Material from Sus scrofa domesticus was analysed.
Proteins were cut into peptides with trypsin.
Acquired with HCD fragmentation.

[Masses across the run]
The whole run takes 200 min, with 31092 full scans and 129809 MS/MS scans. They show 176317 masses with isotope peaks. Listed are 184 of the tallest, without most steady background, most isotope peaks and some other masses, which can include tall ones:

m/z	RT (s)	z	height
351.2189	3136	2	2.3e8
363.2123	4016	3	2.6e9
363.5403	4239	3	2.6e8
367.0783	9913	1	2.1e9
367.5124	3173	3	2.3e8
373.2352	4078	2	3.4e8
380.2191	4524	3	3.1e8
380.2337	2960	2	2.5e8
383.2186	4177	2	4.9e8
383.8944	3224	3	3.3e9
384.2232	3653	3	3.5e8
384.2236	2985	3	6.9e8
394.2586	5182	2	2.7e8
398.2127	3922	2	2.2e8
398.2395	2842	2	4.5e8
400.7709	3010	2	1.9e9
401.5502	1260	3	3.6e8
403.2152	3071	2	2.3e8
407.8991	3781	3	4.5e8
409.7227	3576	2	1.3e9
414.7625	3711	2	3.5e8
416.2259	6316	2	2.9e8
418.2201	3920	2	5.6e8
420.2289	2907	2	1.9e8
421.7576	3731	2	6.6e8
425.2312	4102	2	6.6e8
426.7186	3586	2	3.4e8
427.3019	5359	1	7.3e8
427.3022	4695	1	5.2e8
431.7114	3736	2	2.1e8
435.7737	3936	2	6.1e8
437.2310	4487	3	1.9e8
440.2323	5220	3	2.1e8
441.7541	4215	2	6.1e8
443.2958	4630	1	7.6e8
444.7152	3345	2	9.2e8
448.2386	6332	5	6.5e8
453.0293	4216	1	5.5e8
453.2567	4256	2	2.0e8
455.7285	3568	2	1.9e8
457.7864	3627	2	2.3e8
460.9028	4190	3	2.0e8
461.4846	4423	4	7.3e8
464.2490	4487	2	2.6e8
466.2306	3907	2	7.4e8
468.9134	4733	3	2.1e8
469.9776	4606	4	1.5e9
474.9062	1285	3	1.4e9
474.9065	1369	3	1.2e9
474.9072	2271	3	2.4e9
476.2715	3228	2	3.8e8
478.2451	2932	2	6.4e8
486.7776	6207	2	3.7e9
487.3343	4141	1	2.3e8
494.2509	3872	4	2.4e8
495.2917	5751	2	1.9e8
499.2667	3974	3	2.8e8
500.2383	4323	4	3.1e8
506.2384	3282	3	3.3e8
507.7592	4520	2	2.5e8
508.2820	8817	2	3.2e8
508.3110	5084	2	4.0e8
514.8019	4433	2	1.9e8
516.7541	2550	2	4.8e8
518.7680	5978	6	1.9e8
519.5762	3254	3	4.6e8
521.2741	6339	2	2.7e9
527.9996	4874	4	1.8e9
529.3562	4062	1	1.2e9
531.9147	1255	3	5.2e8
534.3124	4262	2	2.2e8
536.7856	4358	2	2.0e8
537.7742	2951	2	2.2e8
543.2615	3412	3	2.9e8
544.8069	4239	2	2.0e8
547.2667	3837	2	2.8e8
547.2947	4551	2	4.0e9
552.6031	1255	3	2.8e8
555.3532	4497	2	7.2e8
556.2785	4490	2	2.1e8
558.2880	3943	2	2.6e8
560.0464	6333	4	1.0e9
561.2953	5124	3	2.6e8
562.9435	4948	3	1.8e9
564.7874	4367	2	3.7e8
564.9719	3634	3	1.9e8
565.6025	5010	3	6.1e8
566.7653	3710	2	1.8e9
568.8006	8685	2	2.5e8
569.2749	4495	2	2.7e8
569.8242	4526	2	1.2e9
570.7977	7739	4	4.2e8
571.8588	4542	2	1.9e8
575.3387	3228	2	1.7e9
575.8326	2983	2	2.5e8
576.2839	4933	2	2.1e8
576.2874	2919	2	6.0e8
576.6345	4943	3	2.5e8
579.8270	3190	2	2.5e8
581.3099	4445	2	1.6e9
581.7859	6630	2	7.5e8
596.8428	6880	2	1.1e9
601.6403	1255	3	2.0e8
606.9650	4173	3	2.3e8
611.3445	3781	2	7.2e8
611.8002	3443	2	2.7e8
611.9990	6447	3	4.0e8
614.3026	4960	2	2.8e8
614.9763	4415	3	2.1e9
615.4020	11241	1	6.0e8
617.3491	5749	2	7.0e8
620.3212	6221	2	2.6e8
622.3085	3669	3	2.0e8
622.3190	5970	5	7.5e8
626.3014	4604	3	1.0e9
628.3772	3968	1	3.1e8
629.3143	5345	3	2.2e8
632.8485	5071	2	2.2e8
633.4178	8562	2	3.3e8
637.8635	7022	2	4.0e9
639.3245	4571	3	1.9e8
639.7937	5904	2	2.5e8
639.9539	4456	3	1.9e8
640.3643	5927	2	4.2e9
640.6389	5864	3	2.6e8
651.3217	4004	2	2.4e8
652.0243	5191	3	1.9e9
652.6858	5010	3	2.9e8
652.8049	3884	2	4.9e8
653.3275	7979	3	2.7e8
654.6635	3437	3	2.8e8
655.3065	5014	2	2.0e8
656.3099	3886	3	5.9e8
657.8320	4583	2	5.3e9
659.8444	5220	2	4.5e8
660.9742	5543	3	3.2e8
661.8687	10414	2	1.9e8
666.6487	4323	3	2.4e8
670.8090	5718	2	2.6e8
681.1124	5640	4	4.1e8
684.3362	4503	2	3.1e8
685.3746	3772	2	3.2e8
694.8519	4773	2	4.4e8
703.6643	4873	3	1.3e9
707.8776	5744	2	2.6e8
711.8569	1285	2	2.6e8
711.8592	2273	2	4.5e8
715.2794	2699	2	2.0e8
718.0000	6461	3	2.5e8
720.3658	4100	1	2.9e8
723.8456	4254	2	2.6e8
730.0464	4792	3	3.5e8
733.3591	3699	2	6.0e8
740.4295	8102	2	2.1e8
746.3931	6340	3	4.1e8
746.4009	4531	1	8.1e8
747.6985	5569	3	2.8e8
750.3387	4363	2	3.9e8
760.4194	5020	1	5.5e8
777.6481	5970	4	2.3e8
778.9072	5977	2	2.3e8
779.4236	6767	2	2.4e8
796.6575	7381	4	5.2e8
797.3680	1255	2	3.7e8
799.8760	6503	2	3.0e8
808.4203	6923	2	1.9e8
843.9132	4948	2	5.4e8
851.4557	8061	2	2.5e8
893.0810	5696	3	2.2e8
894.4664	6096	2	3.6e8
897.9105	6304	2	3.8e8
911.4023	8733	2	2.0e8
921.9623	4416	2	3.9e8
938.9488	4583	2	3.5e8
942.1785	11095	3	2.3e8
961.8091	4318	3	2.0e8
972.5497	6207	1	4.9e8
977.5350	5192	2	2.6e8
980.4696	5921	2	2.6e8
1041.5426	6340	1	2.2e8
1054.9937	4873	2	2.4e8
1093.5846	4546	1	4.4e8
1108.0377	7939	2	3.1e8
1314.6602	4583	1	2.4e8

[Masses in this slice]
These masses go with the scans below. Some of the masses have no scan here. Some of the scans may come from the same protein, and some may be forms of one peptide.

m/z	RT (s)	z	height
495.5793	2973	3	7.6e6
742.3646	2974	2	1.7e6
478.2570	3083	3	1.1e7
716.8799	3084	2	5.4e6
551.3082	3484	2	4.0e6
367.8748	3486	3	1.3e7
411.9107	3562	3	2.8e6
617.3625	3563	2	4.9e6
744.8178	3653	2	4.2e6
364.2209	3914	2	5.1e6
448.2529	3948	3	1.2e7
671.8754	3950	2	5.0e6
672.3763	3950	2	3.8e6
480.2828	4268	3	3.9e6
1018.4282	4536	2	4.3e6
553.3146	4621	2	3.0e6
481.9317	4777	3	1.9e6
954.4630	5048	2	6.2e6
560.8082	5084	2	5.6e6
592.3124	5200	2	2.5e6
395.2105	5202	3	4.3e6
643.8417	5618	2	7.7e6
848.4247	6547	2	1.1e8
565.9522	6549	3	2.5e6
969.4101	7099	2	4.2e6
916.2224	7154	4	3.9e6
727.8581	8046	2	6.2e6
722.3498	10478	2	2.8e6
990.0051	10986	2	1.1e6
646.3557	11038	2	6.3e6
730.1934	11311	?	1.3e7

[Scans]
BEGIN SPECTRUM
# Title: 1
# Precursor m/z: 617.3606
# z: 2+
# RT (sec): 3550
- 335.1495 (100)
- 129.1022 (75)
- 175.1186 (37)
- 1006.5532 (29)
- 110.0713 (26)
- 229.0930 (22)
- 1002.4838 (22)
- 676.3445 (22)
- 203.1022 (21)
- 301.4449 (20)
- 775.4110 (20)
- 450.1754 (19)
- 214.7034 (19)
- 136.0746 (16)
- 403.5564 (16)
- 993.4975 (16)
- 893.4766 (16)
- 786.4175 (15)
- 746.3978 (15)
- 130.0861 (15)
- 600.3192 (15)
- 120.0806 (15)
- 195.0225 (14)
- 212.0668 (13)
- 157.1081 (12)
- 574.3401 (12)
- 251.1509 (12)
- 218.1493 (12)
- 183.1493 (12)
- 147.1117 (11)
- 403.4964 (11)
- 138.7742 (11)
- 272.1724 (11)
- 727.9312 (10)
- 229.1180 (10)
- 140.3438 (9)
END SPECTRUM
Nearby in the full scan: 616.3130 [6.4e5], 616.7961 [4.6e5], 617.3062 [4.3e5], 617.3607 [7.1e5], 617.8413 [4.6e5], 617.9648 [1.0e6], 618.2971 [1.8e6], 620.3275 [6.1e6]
Matched peaks: {"147.1117": "y_1 +K", "218.1493": "y_2 +A", "746.3978": "y_7", "893.4766": "y_8 +F", "1006.5532": "y_9 +I", "129.1022": "y_1-H2O", "130.0861": "y_1-NH3", "120.0806": "immonium F"}
Plausible peptides:
* KVIFITANEAK (firm)
Source protein: Alpha-2-macroglobulin (A2M, A0A8D1JCS4)

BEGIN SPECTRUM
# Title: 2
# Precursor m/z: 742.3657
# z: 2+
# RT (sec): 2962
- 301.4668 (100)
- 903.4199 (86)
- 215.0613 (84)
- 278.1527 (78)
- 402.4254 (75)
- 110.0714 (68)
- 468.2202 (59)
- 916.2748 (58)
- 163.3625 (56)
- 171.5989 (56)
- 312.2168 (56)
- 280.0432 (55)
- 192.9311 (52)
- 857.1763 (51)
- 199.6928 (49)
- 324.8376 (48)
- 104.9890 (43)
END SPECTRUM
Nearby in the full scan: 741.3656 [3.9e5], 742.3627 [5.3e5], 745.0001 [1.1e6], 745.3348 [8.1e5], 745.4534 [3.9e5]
Matched peaks: {"278.1527": "y_2 +MK", "903.4199": "y_8", "468.2202": "b_5", "110.0714": "immonium H"}
Plausible peptides:
* AGTHTLPVEQGDMK (tentative)
Source protein: Alpha-2-macroglobulin (A2M, A0A8D1JCS4), if the peptide is right

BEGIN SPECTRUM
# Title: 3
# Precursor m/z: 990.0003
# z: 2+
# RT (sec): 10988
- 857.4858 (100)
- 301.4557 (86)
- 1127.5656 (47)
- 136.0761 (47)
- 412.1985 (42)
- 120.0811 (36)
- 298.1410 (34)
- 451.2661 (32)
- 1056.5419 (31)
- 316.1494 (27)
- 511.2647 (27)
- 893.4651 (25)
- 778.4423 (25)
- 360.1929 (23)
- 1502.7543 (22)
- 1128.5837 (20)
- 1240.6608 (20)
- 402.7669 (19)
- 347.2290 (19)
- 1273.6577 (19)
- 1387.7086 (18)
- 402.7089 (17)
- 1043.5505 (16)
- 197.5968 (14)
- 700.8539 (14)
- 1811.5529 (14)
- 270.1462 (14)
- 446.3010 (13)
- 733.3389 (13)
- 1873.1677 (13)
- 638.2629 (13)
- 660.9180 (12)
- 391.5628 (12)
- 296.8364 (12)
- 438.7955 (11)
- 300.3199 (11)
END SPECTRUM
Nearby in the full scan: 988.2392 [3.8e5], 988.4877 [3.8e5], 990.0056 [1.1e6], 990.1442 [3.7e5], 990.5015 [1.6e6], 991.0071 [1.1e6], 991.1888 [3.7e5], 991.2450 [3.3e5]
Matched peaks: {"451.2661": "y_3 +LYR", "778.4423": "y_6 +VLD", "893.4651": "y_7 +D", "1056.5419": "y_8 +Y", "1127.5656": "y_9 +A", "1240.6608": "y_10 +L", "1387.7086": "y_11 +F", "1502.7543": "y_12 +D", "360.1929": "b_3-H2O", "120.0811": "immonium F", "136.0761": "immonium Y"}
Plausible peptides:
* LTYVDFLAYDVLDLYR (good)
Source protein: Glutathione S-transferase (A0A4X1TEG4)

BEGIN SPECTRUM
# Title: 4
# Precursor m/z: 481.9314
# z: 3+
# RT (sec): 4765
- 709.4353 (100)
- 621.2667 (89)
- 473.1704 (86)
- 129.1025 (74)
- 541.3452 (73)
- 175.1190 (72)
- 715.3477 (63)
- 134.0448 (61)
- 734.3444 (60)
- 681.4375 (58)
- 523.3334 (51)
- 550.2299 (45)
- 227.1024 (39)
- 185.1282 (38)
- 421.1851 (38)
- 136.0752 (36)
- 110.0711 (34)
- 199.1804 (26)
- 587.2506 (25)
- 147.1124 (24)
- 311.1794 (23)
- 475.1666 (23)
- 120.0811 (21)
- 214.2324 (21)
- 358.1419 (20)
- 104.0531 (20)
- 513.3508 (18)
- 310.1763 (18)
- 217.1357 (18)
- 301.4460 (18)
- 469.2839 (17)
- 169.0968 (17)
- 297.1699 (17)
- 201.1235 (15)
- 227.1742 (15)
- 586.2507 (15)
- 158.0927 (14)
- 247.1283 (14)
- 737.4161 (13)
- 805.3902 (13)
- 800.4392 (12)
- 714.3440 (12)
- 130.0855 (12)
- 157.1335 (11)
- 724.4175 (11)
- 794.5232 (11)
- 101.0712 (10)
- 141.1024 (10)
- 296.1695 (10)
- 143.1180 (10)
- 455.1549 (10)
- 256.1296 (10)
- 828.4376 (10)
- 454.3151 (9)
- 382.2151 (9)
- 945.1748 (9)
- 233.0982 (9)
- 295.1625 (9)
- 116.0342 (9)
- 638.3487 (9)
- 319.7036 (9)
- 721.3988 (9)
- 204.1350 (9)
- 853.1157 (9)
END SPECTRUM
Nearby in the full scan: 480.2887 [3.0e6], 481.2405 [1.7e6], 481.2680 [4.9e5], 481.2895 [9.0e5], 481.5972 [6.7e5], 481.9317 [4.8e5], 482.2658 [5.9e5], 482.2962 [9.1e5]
Matched peaks: {"175.1190": "y_1 +R", "421.1851": "y_3 +MD", "550.2299": "y_4 +E", "621.2667": "y_5 +A", "734.3444": "y_6 +L", "805.3902": "y_7 +A", "454.3151": "b_4", "541.3452": "b_5 +S", "319.7036": "b_6^2 +P", "709.4353": "b_7 +A", "158.0927": "y_1-NH3", "523.3334": "b_5-H2O", "513.3508": "a_5", "681.4375": "a_7", "256.1296": "internal ASP", "104.0531": "immonium M"}
Plausible peptides:
* RLLASPALAEMDR via the M+1 peak (firm)
Source protein: Alpha-2-macroglobulin (A2M, A0A8D1JCS4)

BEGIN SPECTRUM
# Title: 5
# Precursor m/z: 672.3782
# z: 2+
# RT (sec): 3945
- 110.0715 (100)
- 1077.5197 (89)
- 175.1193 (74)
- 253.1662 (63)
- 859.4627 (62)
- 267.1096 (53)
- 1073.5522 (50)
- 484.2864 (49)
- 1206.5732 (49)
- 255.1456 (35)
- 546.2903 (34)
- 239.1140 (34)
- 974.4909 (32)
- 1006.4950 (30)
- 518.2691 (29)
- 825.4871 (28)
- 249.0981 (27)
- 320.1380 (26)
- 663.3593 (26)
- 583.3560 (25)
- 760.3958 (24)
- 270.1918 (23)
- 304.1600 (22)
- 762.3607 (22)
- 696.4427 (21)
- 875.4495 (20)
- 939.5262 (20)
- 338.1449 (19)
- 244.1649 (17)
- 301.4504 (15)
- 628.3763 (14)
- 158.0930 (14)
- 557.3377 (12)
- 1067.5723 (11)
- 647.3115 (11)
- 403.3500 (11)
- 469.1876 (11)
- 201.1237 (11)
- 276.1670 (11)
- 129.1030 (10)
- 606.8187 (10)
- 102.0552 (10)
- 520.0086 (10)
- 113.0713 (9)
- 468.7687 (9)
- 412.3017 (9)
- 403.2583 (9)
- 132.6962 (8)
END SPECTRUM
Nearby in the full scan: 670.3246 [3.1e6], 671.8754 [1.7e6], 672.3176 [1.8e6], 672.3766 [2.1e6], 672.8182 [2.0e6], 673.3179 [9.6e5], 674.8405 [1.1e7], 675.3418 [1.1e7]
Matched peaks: {"175.1193": "y_1 +R", "276.1670": "y_2 +T", "518.2691": "y_4 +NQ", "647.3115": "y_5 +E", "760.3958": "y_6 +L", "859.4627": "y_7 +V", "974.4909": "y_8 +D", "1073.5522": "y_9 +V", "270.1918": "b_2 +IR", "484.2864": "b_4 +VD", "583.3560": "b_5 +V", "696.4427": "b_6 +L", "825.4871": "b_7 +E", "939.5262": "b_8 +N", "158.0930": "y_1-NH3", "606.8187": "y_10-NH3^2", "253.1662": "b_2-NH3", "663.3593": "precursor-NH3^2", "102.0552": "immonium E"}
Plausible peptides:
* IRVDVLENQTR via the M+1 peak (firm)
Source protein: Glutathione S-transferase (A0A4X1TEG4)

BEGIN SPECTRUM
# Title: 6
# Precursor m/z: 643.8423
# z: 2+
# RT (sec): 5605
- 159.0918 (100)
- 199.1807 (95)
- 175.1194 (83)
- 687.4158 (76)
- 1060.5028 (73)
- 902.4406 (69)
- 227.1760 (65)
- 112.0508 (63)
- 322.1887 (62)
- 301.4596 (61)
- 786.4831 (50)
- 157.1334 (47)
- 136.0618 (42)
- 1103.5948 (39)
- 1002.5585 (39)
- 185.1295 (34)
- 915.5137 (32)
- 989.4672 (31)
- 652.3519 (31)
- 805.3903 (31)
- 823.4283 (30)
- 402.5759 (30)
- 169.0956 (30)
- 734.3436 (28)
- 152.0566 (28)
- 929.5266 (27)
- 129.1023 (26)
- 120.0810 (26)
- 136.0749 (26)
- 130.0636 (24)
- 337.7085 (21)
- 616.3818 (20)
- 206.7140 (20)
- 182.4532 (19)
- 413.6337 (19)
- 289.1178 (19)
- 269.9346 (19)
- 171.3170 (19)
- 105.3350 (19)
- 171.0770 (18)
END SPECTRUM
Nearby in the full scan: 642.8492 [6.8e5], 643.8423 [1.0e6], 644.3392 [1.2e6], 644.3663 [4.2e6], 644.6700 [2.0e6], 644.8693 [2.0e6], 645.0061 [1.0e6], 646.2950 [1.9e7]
Matched peaks: {"175.1194": "y_1 +R", "734.3436": "y_6", "805.3903": "y_7 +A", "902.4406": "y_8 +P", "989.4672": "y_9 +S", "1060.5028": "y_10 +A", "227.1760": "b_2 +LL", "199.1807": "a_2"}
Plausible peptides:
* LLASPALAEMDR (firm)
Source protein: Alpha-2-macroglobulin (A2M, A0A8D1JCS4)
Likely also present: ALTSEVALLQSR, 2+, precursor 644.37. Ions: b_2 185.1295, y_5 616.3818, y_6 687.4158, y_7 786.4831, y_9 1002.5585

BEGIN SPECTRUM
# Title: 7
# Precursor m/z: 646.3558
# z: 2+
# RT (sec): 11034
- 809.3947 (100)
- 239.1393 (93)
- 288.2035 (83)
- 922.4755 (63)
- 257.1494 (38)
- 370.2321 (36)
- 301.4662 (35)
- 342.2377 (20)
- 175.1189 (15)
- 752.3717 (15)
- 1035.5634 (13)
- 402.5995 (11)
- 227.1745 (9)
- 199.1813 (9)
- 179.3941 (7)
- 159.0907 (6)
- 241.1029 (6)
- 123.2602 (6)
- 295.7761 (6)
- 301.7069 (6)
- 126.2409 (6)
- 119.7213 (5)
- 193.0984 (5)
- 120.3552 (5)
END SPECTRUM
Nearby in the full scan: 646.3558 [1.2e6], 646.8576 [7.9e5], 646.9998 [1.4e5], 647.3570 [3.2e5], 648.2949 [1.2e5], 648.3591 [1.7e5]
Matched peaks: {"175.1189": "y_1 +R", "288.2035": "y_2 +I", "752.3717": "y_5 +YWD", "809.3947": "y_6 +G", "922.4755": "y_7 +L", "1035.5634": "y_8 +I", "257.1494": "b_2 +(ac)-TL", "370.2321": "b_3 +I", "239.1393": "b_2-H2O", "342.2377": "a_3", "199.1813": "internal LI-CO", "227.1745": "internal LI", "159.0907": "immonium W"}
Plausible peptides:
* (ac)-TLILGYWDIR (firm)
Source protein: Glutathione S-transferase (A0A4X1TEG4)

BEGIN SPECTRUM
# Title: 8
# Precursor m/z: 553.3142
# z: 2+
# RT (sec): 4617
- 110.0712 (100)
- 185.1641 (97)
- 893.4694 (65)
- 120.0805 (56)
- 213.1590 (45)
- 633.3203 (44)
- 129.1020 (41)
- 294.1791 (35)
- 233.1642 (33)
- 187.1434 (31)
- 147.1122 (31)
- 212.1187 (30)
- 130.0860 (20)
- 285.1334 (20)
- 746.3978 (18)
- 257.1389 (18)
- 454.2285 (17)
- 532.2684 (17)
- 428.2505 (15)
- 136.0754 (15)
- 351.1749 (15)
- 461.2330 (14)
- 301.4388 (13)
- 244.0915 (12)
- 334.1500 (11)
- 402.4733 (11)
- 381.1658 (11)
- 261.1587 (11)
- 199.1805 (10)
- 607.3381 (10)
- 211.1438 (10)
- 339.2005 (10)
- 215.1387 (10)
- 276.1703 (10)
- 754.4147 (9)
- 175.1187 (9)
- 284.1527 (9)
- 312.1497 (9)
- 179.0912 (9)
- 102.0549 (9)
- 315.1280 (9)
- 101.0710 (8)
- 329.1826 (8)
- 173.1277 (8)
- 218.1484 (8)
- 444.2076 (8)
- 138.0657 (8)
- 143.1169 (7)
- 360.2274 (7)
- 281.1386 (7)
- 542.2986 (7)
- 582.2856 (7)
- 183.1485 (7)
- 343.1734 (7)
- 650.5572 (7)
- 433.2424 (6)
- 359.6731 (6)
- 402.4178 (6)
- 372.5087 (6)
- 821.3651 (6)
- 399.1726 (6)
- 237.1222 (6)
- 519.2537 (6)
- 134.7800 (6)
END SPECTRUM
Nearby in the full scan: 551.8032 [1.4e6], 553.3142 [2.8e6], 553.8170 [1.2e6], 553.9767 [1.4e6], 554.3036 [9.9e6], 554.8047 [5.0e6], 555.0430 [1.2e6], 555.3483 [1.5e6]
Against scan 1, the neutral mass is about 128.09 Da lighter. Recurring here: that scan's y_1, y_2, y_7 and y_8.
Matched peaks: {"147.1122": "y_1 +K", "218.1484": "y_2 +A", "461.2330": "y_4 +NE", "532.2684": "y_5 +A", "633.3203": "y_6 +T", "746.3978": "y_7 +I", "893.4694": "y_8 +F", "213.1590": "b_2 +VI", "360.2274": "b_3 +F", "129.1020": "y_1-H2O", "130.0860": "y_1-NH3", "329.1826": "y_3-H2O", "444.2076": "y_4-NH3", "185.1641": "a_2", "315.1280": "internal ANE", "433.2424": "internal FITA", "102.0549": "immonium E", "120.0805": "immonium F"}
Plausible peptides:
* VIFITANEAK (firm)
Source protein: Alpha-2-macroglobulin (A2M, A0A8D1JCS4)

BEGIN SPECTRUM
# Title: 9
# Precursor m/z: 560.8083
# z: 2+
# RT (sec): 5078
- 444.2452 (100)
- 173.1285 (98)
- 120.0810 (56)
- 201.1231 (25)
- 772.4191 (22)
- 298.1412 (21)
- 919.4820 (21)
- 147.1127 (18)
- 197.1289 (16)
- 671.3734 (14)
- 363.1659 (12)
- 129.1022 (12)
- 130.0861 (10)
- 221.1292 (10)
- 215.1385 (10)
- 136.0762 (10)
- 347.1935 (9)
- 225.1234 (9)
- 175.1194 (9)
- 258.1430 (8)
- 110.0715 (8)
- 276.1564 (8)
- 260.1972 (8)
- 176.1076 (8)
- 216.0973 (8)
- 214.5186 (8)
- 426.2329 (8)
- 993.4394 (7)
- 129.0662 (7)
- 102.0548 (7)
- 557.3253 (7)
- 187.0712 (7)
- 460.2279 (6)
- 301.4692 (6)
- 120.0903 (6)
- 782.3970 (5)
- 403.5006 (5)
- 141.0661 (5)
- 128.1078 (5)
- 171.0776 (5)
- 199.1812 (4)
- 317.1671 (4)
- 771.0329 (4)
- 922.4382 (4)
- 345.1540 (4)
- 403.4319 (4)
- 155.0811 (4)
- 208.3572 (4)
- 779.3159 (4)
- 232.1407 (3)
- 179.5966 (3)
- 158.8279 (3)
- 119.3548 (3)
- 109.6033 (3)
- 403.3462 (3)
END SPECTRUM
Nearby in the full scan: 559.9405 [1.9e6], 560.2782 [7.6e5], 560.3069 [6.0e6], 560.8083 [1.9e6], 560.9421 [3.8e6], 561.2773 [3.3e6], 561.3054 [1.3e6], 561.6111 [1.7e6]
Matched peaks: {"147.1127": "y_1 +K", "276.1564": "y_2 +E", "347.1935": "y_3 +A", "444.2452": "y_4 +P", "557.3253": "y_5 +I", "671.3734": "y_6 +N", "772.4191": "y_7 +T", "919.4820": "y_8 +F", "201.1231": "b_2 +SL", "129.1022": "y_1-H2O", "130.0861": "y_1-NH3", "258.1430": "y_2-H2O", "426.2329": "y_4-H2O", "173.1285": "a_2", "216.0973": "internal TN", "298.1412": "internal PAE", "345.1540": "internal FTN-H2O", "363.1659": "internal FTN", "102.0548": "immonium E", "120.0810": "immonium F"}
Plausible peptides:
* SLFTNIPAEK via the M+1 peak (firm)
Source protein: Alpha-2-macroglobulin (A2M, A0A8D1JCS4)

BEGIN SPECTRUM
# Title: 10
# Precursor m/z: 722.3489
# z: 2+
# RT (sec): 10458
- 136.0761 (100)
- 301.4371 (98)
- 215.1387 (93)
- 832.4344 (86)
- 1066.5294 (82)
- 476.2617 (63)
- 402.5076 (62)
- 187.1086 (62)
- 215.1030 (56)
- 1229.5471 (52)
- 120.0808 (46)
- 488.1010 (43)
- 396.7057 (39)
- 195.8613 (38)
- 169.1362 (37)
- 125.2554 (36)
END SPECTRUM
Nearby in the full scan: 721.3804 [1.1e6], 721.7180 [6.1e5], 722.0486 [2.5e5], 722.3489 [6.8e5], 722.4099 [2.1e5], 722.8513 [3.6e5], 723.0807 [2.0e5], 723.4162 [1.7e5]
Matched peaks: {"476.2617": "y_4", "832.4344": "y_7 +LQD", "1066.5294": "y_9 +SF", "215.1030": "b_2 +DV", "187.1086": "a_2", "120.0808": "immonium F", "136.0761": "immonium Y"}
Plausible peptides:
* DVYSFLQDMGLR (good)
Source protein: Alpha-2-macroglobulin (A2M, A0A8D1JCS4)

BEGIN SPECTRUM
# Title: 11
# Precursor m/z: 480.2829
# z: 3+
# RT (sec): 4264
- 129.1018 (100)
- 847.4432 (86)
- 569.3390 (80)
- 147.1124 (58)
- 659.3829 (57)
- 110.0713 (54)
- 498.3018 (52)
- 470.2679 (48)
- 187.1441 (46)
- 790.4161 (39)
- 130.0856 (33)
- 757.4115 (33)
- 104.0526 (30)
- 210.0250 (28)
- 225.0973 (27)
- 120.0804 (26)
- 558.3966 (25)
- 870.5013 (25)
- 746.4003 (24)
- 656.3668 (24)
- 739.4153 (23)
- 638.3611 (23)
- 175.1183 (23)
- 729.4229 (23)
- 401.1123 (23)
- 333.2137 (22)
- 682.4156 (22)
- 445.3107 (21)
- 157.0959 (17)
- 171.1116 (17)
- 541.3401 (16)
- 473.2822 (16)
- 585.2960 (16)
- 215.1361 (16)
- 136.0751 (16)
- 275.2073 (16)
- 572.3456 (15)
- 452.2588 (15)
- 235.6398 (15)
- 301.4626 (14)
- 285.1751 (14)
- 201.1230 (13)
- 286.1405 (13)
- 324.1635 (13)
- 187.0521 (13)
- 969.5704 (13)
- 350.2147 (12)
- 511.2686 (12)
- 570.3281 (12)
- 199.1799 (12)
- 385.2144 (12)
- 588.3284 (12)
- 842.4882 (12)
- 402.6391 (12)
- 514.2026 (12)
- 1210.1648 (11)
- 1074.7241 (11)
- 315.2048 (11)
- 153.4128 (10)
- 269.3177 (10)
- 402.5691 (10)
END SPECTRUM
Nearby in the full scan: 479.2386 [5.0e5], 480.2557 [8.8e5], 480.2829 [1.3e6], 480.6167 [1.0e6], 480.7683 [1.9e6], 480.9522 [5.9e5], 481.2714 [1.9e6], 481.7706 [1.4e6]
Matched peaks: {"147.1124": "y_1 +K", "333.2137": "y_3 +SV", "470.2679": "y_4 +H", "235.6398": "y_4^2", "682.4156": "y_6 +LV", "385.2144": "b_3 +DRL", "498.3018": "b_4 +L", "569.3390": "b_5 +A", "285.1751": "b_5^2", "656.3668": "b_6 +S", "757.4115": "b_7 +T", "870.5013": "b_8 +L", "969.5704": "b_9 +V", "129.1018": "y_1-H2O", "130.0856": "y_1-NH3", "315.2048": "y_3-H2O", "452.2588": "y_4-H2O", "638.3611": "b_6-H2O", "739.4153": "b_7-H2O", "588.3284": "b_11-H2O^2", "541.3401": "a_5", "729.4229": "a_7", "324.1635": "internal VHS", "350.2147": "internal LVH", "110.0713": "immonium H"}
Plausible peptides:
* DRLLASTLVHSVK (firm)
Source protein: BCL2-associated transcription factor 1 (BCLAF1, A0A0B8RW20)

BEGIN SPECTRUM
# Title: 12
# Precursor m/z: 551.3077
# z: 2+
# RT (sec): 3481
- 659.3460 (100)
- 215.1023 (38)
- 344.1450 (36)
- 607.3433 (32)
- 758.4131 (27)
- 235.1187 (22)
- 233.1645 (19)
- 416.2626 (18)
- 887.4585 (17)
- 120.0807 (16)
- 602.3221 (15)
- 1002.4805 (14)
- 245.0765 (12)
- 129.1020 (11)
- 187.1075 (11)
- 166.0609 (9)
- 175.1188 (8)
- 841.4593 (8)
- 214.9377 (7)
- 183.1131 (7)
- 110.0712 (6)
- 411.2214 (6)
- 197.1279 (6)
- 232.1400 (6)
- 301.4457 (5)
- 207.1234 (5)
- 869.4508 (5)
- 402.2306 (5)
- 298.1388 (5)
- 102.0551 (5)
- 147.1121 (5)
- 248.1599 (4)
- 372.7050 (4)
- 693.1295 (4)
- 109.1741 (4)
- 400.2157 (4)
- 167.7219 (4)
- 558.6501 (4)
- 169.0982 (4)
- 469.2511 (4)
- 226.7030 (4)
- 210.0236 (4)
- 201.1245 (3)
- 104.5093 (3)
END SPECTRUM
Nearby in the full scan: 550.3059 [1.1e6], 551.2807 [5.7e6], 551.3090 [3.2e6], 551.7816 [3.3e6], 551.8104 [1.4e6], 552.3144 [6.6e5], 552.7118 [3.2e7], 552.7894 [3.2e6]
Matched peaks: {"147.1121": "y_1 +K", "248.1599": "y_2 +T", "411.2214": "y_3 +Y", "607.3433": "y_5 +PV", "372.7050": "y_6^2 +H", "841.4593": "y_7 +P", "129.1020": "y_1-H2O", "469.2511": "b_8-H2O^2", "233.1645": "a_2", "110.0712": "immonium H", "120.0807": "immonium F"}
Plausible peptides:
* FLPHPVYTK (firm)
Source protein: Glutathione S-transferase (A0A4X1TEG4)
Likely also present: VDEVGGEALGR, 2+, precursor 551.28. Ions: y_1 175.1188, b_2 215.1023, y_2 232.1400, b_3 344.1450, y_4 416.2626, y_6 602.3221, y_7 659.3460, y_8 758.4131, y_9 887.4585, y_10 1002.4805

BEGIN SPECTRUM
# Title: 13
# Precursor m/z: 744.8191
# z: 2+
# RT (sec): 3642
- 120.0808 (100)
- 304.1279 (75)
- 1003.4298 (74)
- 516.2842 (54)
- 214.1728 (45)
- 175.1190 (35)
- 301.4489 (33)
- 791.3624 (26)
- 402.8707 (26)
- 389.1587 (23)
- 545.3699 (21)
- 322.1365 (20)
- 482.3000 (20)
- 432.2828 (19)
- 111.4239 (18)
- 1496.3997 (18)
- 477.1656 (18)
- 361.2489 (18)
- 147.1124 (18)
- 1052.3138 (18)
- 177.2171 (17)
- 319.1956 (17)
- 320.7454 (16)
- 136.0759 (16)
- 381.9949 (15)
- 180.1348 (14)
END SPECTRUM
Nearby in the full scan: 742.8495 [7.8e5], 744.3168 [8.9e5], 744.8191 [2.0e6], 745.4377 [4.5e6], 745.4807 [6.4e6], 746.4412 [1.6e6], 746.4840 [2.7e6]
Matched peaks: {"147.1124": "y_1 +K", "319.1956": "y_3 +TA", "791.3624": "y_8", "1003.4298": "y_10 +PD", "322.1365": "b_3 +SSF", "304.1279": "b_3-H2O", "120.0808": "immonium F", "136.0759": "immonium Y"}
Plausible peptides:
* SSFYPDGGDQDTAK via the M+1 peak (good)
Source protein: BCL2-associated transcription factor 1 (BCLAF1, A0A0B8RW20)

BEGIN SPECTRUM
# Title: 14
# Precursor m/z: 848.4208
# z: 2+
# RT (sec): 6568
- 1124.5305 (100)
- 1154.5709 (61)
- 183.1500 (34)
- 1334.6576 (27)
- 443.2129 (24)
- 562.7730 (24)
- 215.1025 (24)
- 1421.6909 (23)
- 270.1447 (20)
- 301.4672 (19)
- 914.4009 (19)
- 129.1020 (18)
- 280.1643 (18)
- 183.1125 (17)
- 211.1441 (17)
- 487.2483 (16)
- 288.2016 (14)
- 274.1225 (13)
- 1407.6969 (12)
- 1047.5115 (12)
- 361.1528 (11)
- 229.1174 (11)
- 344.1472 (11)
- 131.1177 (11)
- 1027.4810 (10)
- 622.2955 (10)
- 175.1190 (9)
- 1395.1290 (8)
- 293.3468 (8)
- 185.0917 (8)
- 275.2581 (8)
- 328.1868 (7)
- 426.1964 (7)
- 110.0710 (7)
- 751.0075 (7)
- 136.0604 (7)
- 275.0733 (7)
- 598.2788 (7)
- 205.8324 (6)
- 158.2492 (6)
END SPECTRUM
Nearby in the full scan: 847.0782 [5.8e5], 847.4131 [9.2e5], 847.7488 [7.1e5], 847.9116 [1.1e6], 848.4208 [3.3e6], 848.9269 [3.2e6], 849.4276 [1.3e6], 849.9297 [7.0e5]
Matched peaks: {"175.1190": "y_1 +R", "622.2955": "y_5", "914.4009": "y_7 +YE", "1027.4810": "y_8 +L", "1124.5305": "y_9 +P", "562.7730": "y_9^2", "1334.6576": "y_11 +PL", "1421.6909": "y_12 +S", "274.1225": "b_2 +IC(cam)", "361.1528": "b_3 +S"}
Plausible peptides:
* IC(cam)SPLPLYEMQTSR via the M+1 peak (firm)
Source protein: Alpha-2-macroglobulin (A2M, A0A8D1JCS4)

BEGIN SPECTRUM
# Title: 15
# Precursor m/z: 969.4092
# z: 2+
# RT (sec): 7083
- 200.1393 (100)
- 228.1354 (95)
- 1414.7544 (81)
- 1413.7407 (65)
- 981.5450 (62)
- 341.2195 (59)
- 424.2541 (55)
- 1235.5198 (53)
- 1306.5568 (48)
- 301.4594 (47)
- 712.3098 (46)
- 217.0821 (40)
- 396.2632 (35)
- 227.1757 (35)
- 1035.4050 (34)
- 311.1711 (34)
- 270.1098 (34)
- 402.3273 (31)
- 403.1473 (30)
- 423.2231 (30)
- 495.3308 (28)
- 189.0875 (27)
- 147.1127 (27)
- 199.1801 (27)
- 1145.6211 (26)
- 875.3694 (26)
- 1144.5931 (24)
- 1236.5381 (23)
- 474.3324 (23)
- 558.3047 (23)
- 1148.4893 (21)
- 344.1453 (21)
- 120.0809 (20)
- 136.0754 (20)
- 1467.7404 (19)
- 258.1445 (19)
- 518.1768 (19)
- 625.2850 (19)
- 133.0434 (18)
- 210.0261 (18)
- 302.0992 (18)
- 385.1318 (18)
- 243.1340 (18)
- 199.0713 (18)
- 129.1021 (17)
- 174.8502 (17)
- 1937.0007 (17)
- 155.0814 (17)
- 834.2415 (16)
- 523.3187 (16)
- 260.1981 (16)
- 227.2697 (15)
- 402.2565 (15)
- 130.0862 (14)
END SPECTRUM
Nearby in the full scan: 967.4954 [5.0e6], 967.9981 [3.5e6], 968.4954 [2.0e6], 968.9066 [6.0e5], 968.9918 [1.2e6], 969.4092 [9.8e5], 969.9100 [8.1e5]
Matched peaks: {"147.1127": "y_1 +K", "423.2231": "y_3 +FE", "625.2850": "y_5 +SD", "712.3098": "y_6 +S", "875.3694": "y_7 +Y", "1035.4050": "y_8 +C(cam)", "1148.4893": "y_9 +L", "1235.5198": "y_10 +S", "1306.5568": "y_11 +A", "217.0821": "b_2 +DT", "403.1473": "b_4 +AD", "518.1768": "b_5 +D", "129.1021": "y_1-H2O", "130.0862": "y_1-NH3", "258.1445": "y_2-H2O", "199.0713": "b_2-H2O", "270.1098": "b_3-H2O", "385.1318": "b_4-H2O", "189.0875": "a_2", "302.0992": "internal ADD", "344.1453": "internal DDL", "120.0809": "immonium F", "133.0434": "immonium C(cam)", "136.0754": "immonium Y"}
Plausible peptides:
* DTADDLASLC(cam)YSSDFEK via the M+1 peak (firm)
Source protein: Glutathione S-transferase (A0A4X1TEG4)

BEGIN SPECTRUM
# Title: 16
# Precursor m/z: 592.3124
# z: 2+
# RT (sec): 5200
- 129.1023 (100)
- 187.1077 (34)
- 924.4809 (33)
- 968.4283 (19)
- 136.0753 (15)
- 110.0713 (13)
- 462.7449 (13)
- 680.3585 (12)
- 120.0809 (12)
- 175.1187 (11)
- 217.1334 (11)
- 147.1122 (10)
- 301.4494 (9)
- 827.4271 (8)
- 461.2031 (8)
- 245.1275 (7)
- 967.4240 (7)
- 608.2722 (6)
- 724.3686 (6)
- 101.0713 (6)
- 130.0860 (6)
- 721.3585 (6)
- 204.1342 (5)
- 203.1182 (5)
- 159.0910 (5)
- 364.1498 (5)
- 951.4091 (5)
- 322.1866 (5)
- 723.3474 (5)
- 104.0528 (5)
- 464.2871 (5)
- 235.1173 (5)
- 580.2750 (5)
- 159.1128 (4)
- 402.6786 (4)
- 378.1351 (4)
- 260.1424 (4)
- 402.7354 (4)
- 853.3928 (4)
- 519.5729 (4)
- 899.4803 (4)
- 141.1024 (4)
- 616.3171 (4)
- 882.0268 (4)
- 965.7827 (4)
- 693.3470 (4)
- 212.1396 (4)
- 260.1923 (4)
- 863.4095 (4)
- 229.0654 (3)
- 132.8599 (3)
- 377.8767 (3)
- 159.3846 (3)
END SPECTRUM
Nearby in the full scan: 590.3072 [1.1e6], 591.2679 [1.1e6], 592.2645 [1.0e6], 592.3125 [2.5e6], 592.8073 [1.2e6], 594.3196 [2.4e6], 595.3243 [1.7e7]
Matched peaks: {"147.1122": "y_1 +K", "204.1342": "y_2 +G", "464.2871": "y_4 +FL", "680.3585": "y_6 +SE", "827.4271": "y_7 +F", "924.4809": "y_8 +P", "462.7449": "y_8^2", "260.1424": "b_2 +MK", "129.1023": "y_1-H2O", "130.0860": "y_1-NH3", "187.1077": "y_2-NH3", "364.1498": "internal FSE", "461.2031": "internal PFSE", "608.2722": "internal PFSEF", "721.3585": "internal PFSEFL", "104.0528": "immonium M", "120.0809": "immonium F"}
Plausible peptides:
* MKPFSEFLGK (firm)
Source protein: Glutathione S-transferase (A0A4X1TEG4)

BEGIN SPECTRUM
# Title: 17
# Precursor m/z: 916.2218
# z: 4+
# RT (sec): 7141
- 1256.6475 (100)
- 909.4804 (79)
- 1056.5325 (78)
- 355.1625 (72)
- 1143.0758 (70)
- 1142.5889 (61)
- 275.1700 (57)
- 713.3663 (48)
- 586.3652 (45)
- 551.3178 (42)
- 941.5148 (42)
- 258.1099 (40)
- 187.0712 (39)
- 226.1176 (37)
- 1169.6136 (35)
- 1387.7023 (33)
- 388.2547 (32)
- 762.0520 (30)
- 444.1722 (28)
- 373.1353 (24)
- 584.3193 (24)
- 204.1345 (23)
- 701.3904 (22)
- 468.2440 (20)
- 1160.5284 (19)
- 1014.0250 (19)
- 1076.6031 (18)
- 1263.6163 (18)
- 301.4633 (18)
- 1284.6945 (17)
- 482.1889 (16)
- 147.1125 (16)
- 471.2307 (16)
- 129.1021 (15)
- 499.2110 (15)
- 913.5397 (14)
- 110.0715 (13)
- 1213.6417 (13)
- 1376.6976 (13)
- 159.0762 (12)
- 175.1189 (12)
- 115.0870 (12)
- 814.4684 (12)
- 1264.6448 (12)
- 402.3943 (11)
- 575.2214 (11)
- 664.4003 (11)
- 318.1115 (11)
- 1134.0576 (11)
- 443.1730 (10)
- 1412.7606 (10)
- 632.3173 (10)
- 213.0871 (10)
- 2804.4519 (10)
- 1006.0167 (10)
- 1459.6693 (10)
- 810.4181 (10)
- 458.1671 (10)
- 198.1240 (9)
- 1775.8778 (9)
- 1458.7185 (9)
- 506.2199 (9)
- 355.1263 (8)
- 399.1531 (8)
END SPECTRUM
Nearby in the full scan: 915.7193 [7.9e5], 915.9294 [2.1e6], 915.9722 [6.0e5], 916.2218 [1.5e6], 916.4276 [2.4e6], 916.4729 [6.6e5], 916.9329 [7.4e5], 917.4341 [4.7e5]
Matched peaks: {"175.1189": "y_1 +R", "586.3652": "y_5", "701.3904": "y_6 +N(deam)", "814.4684": "y_7 +L", "913.5397": "y_8 +V", "1076.6031": "y_9 +Y", "1213.6417": "y_10 +H", "1284.6945": "y_11 +A", "1412.7606": "y_12 +Q", "1014.0250": "y_18^2", "1142.5889": "y_20^2 +PC(cam)", "762.0520": "y_20^3", "471.2307": "b_4", "584.3193": "b_5 +L", "713.3663": "b_6 +E", "810.4181": "b_7 +P", "909.4804": "b_8 +V", "1263.6163": "b_11 +PQE", "632.3173": "b_11^2", "1376.6976": "b_12 +L", "1134.0576": "y_20-NH3^2", "355.1625": "internal PQE", "468.2440": "internal PQEL", "110.0715": "immonium H"}
Plausible peptides:
* SFVHLEPVPQELPC(cam)GQTQTVQAHYVLN(deam)GQILR via the M+2 peak (good)
Source protein: Alpha-2-macroglobulin (A2M, A0A8D1JCS4)

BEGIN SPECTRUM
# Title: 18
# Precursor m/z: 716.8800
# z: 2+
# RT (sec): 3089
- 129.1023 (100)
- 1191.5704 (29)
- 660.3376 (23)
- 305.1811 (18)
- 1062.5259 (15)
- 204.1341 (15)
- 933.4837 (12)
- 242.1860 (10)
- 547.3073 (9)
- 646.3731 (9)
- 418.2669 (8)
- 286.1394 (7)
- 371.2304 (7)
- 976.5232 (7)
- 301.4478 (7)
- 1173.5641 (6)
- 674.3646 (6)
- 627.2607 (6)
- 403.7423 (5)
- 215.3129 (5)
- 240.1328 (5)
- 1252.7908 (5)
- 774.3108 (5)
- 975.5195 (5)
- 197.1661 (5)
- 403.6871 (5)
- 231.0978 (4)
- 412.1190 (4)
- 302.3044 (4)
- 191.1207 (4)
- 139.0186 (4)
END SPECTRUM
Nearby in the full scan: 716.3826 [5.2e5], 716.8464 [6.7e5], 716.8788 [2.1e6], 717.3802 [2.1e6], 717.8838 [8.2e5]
Matched peaks: {"204.1341": "y_2 +GK", "305.1811": "y_3 +T", "418.2669": "y_4 +L", "547.3073": "y_5 +E", "646.3731": "y_6 +V", "933.4837": "y_9 +GTE", "1062.5259": "y_10 +E", "1191.5704": "y_11 +E", "660.3376": "y_12^2 +K", "242.1860": "b_2 +IK", "371.2304": "b_3 +E", "129.1023": "y_1-H2O", "1173.5641": "y_11-H2O", "231.0978": "internal TE"}
Plausible peptides:
* IKEEGTEVELTGK (firm)
Source protein: Alpha-2-macroglobulin (A2M, A0A8D1JCS4)

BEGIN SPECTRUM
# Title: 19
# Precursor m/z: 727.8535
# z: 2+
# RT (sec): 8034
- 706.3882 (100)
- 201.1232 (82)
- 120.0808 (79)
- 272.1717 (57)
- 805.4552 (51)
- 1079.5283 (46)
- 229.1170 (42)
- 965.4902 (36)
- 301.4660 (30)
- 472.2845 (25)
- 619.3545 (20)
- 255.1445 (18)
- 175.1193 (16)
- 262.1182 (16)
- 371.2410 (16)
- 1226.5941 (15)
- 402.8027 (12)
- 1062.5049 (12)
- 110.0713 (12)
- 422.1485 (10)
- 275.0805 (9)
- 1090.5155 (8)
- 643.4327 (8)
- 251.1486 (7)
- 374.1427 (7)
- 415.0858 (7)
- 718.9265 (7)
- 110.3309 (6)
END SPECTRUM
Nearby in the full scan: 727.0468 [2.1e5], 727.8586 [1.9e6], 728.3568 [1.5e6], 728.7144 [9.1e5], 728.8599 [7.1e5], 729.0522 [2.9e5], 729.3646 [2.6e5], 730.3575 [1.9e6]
Matched peaks: {"175.1193": "y_1 +R", "272.1717": "y_2 +P", "371.2410": "y_3 +V", "472.2845": "y_4 +T", "619.3545": "y_5 +F", "706.3882": "y_6 +S", "805.4552": "y_7 +V", "965.4902": "y_8 +C(cam)", "1079.5283": "y_9 +N", "1226.5941": "y_10 +F", "229.1170": "b_2 +DL", "255.1445": "y_2-NH3", "1062.5049": "y_9-NH3", "201.1232": "a_2", "262.1182": "internal FN", "275.0805": "internal NC(cam)", "422.1485": "internal FNC(cam)", "120.0808": "immonium F"}
Plausible peptides:
* DLFNC(cam)VSFTVPR (good)
Source protein: Alpha-2-macroglobulin (A2M, A0A8D1JCS4)

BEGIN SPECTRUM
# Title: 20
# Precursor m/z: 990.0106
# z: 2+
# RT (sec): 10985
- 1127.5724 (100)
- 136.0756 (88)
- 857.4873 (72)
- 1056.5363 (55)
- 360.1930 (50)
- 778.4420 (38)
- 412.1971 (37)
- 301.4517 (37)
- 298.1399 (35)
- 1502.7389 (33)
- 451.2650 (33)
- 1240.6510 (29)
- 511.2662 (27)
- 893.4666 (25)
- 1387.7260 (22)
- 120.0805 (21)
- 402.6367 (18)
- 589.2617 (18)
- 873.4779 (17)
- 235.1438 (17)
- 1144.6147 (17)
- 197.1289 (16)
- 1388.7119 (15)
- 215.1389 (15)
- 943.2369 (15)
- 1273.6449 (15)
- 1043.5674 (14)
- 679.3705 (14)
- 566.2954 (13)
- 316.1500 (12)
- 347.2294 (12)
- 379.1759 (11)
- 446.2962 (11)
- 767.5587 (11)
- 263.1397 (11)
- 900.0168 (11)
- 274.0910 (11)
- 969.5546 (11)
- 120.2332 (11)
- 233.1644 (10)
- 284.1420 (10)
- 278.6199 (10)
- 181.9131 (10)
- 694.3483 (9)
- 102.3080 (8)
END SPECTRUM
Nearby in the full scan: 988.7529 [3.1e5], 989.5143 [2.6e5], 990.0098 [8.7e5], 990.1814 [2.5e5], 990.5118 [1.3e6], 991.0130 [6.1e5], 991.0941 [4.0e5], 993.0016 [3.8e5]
The same precursor as scan 3 and at about the same time. Recurring here: that scan's y_3, y_6, y_7, y_8, y_9, y_10, y_11 and y_12.
Matched peaks: {"451.2650": "y_3 +LYR", "566.2954": "y_4 +D", "679.3705": "y_5 +L", "778.4420": "y_6 +V", "893.4666": "y_7 +D", "1056.5363": "y_8 +Y", "1127.5724": "y_9 +A", "1240.6510": "y_10 +L", "1387.7260": "y_11 +F", "1502.7389": "y_12 +D", "215.1389": "b_2 +LT", "197.1289": "b_2-H2O", "360.1930": "b_3-H2O", "235.1438": "internal YV-CO", "263.1397": "internal YV", "120.0805": "immonium F", "136.0756": "immonium Y"}
Plausible peptides:
* LTYVDFLAYDVLDLYR (firm)
Source protein: Glutathione S-transferase (A0A4X1TEG4)

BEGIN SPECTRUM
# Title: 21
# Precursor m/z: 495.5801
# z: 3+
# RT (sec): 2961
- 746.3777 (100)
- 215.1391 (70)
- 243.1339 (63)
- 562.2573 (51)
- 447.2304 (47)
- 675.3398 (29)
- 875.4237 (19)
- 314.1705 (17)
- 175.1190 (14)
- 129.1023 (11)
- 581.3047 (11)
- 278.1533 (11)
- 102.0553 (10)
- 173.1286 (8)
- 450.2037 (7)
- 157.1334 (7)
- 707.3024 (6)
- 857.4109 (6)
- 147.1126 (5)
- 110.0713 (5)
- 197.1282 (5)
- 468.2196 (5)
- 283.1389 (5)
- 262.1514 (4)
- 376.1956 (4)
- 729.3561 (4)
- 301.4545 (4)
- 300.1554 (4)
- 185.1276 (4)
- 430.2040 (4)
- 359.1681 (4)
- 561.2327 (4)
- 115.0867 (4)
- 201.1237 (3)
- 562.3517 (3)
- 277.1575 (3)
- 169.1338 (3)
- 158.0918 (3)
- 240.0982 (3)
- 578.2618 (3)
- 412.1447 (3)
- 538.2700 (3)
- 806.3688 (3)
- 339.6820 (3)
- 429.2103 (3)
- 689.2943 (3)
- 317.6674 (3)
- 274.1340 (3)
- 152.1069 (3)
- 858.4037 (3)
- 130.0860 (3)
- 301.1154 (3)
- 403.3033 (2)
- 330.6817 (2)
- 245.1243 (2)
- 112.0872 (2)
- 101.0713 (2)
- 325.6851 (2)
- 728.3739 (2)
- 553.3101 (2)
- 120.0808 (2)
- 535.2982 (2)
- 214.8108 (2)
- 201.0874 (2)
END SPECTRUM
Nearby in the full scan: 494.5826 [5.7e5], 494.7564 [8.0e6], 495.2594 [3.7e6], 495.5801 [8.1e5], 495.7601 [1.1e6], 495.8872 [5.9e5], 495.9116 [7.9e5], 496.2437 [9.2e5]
Matched peaks: {"147.1126": "y_1 +K", "278.1533": "y_2 +M", "450.2037": "y_4 +GD", "578.2618": "y_5 +Q", "707.3024": "y_6 +E", "806.3688": "y_7 +V", "468.2196": "b_5", "581.3047": "b_6 +L", "339.6820": "b_7^2 +P", "129.1023": "y_1-H2O", "130.0860": "y_1-NH3", "561.2327": "y_5-NH3", "689.2943": "y_6-H2O", "101.0713": "a_2", "553.3101": "a_6", "102.0553": "immonium E", "110.0713": "immonium H"}
Plausible peptides:
* AGTHTLPVEQGDMK via the M+1 peak (good)
Source protein: Alpha-2-macroglobulin (A2M, A0A8D1JCS4)

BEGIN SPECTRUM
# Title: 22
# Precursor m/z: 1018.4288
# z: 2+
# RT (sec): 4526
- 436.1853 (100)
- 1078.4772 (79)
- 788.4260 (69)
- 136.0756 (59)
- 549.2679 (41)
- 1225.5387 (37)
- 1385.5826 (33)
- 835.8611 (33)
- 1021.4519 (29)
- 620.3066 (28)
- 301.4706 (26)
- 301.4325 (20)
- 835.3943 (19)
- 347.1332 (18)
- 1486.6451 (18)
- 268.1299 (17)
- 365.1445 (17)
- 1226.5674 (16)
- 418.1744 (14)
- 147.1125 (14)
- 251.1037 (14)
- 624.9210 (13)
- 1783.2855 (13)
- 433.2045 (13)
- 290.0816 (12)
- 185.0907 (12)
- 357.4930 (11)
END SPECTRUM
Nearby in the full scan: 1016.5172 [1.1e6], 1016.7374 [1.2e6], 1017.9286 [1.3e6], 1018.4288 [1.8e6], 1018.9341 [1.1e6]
Matched peaks: {"147.1125": "y_1 +K", "436.1853": "y_3 +C(cam)E", "549.2679": "y_4 +I", "620.3066": "y_5 +A", "835.3943": "y_7 +SQ", "1021.4519": "y_9 +GE", "1078.4772": "y_10 +G", "1225.5387": "y_11 +F", "1385.5826": "y_12 +C(cam)", "1486.6451": "y_13 +T", "835.8611": "y_15^2 +PS", "251.1037": "b_2 +YS", "365.1445": "b_3 +N", "418.1744": "y_3-H2O", "347.1332": "b_3-H2O", "185.0907": "internal PS", "290.0816": "internal C(cam)E", "136.0756": "immonium Y"}
Plausible peptides:
* YSNPSTC(cam)FGGESQAIC(cam)EK via the M+1 peak (firm)
Source protein: Alpha-2-macroglobulin (A2M, A0A8D1JCS4)

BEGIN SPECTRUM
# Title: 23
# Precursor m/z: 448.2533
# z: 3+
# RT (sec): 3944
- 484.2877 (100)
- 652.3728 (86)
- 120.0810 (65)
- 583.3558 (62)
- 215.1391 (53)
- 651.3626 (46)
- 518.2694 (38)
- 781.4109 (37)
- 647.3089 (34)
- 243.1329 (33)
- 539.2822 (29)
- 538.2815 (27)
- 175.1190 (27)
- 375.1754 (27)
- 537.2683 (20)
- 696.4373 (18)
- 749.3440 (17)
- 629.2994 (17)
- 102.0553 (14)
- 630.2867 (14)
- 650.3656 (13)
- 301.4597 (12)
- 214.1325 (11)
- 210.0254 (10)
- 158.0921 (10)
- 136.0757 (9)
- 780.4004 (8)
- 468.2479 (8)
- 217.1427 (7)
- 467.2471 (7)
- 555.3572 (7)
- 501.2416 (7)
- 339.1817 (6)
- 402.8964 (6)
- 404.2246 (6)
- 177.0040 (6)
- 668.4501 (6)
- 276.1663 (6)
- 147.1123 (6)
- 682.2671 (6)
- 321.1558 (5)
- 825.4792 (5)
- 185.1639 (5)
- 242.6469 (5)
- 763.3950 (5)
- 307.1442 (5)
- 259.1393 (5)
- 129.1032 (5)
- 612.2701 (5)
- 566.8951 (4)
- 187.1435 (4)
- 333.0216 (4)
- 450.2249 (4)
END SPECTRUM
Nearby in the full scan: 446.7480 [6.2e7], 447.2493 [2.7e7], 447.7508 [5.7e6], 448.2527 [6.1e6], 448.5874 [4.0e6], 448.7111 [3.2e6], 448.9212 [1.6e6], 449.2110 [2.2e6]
Matched peaks: {"175.1190": "y_1 +R", "276.1663": "y_2 +T", "404.2246": "y_3 +Q", "518.2694": "y_4 +N", "647.3089": "y_5 +E", "484.2877": "b_4", "242.6469": "b_4^2", "583.3558": "b_5 +V", "696.4373": "b_6 +L", "825.4792": "b_7 +E", "158.0921": "y_1-NH3", "259.1393": "y_2-NH3", "501.2416": "y_4-NH3", "629.2994": "y_5-H2O", "630.2867": "y_5-NH3", "555.3572": "a_5", "102.0553": "immonium E"}
Plausible peptides:
* IRVDVLENQTR (firm)
Source protein: Glutathione S-transferase (A0A4X1TEG4)

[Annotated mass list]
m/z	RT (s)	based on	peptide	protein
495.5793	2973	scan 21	AGTHTLPVEQGDMK via the M+1 peak	A2M
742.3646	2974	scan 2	AGTHTLPVEQGDMK (uncertain)	A2M, if the peptide is right
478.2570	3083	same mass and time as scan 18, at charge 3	IKEEGTEVELTGK	A2M
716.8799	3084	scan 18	IKEEGTEVELTGK	A2M
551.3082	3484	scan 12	FLPHPVYTK	Glutathione S-transferase (A0A4X1TEG4)
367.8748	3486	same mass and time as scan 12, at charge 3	FLPHPVYTK	Glutathione S-transferase (A0A4X1TEG4)
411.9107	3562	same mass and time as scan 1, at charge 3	KVIFITANEAK	A2M
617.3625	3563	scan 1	KVIFITANEAK	A2M
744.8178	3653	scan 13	SSFYPDGGDQDTAK via the M+1 peak	BCLAF1
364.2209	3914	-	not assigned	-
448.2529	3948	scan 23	IRVDVLENQTR	Glutathione S-transferase (A0A4X1TEG4)
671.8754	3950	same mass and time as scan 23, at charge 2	IRVDVLENQTR	Glutathione S-transferase (A0A4X1TEG4)
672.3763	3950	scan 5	IRVDVLENQTR via the M+1 peak	Glutathione S-transferase (A0A4X1TEG4)
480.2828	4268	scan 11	DRLLASTLVHSVK	BCLAF1
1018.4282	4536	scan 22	YSNPSTC(cam)FGGESQAIC(cam)EK via the M+1 peak	A2M
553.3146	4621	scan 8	VIFITANEAK	A2M
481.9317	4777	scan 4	RLLASPALAEMDR via the M+1 peak	A2M
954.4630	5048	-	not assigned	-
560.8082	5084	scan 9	SLFTNIPAEK via the M+1 peak	A2M
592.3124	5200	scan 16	MKPFSEFLGK	Glutathione S-transferase (A0A4X1TEG4)
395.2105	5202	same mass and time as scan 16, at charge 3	MKPFSEFLGK	Glutathione S-transferase (A0A4X1TEG4)
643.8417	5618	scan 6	LLASPALAEMDR	A2M
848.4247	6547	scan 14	IC(cam)SPLPLYEMQTSR via the M+1 peak	A2M
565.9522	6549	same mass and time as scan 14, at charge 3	IC(cam)SPLPLYEMQTSR via the M+1 peak	A2M
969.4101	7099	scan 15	DTADDLASLC(cam)YSSDFEK via the M+1 peak	Glutathione S-transferase (A0A4X1TEG4)
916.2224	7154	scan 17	SFVHLEPVPQELPC(cam)GQTQTVQAHYVLN(deam)GQILR via the M+2 peak	A2M
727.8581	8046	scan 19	DLFNC(cam)VSFTVPR	A2M
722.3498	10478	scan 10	DVYSFLQDMGLR	A2M
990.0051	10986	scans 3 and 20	LTYVDFLAYDVLDLYR	Glutathione S-transferase (A0A4X1TEG4)
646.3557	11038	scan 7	(ac)-TLILGYWDIR	Glutathione S-transferase (A0A4X1TEG4)
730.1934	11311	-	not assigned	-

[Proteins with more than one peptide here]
- Scans 1, 4, 6, 8, 9, 10, 14, 17, 18, 19, 21 and 22: 12 peptides of Alpha-2-macroglobulin (A2M, A0A8D1JCS4). These scans cover residues 72-93, 320-337, 374-386, 430-440, 505-536, 556-569, 715-726 and 738-764 of its 1526 residues. Scan 2 may belong here too.
- Scans 3, 5, 7, 12, 15, 16, 20 and 23: 6 peptides of Glutathione S-transferase (A0A4X1TEG4). These scans cover residues 2-11, 128-155, 168-177, 186-201 and 236-244 of its 251 residues.
- Scans 11 and 13: 2 peptides of BCL2-associated transcription factor 1 (BCLAF1, A0A0B8RW20). These scans cover residues 319-332 and 568-580 of its 921 residues.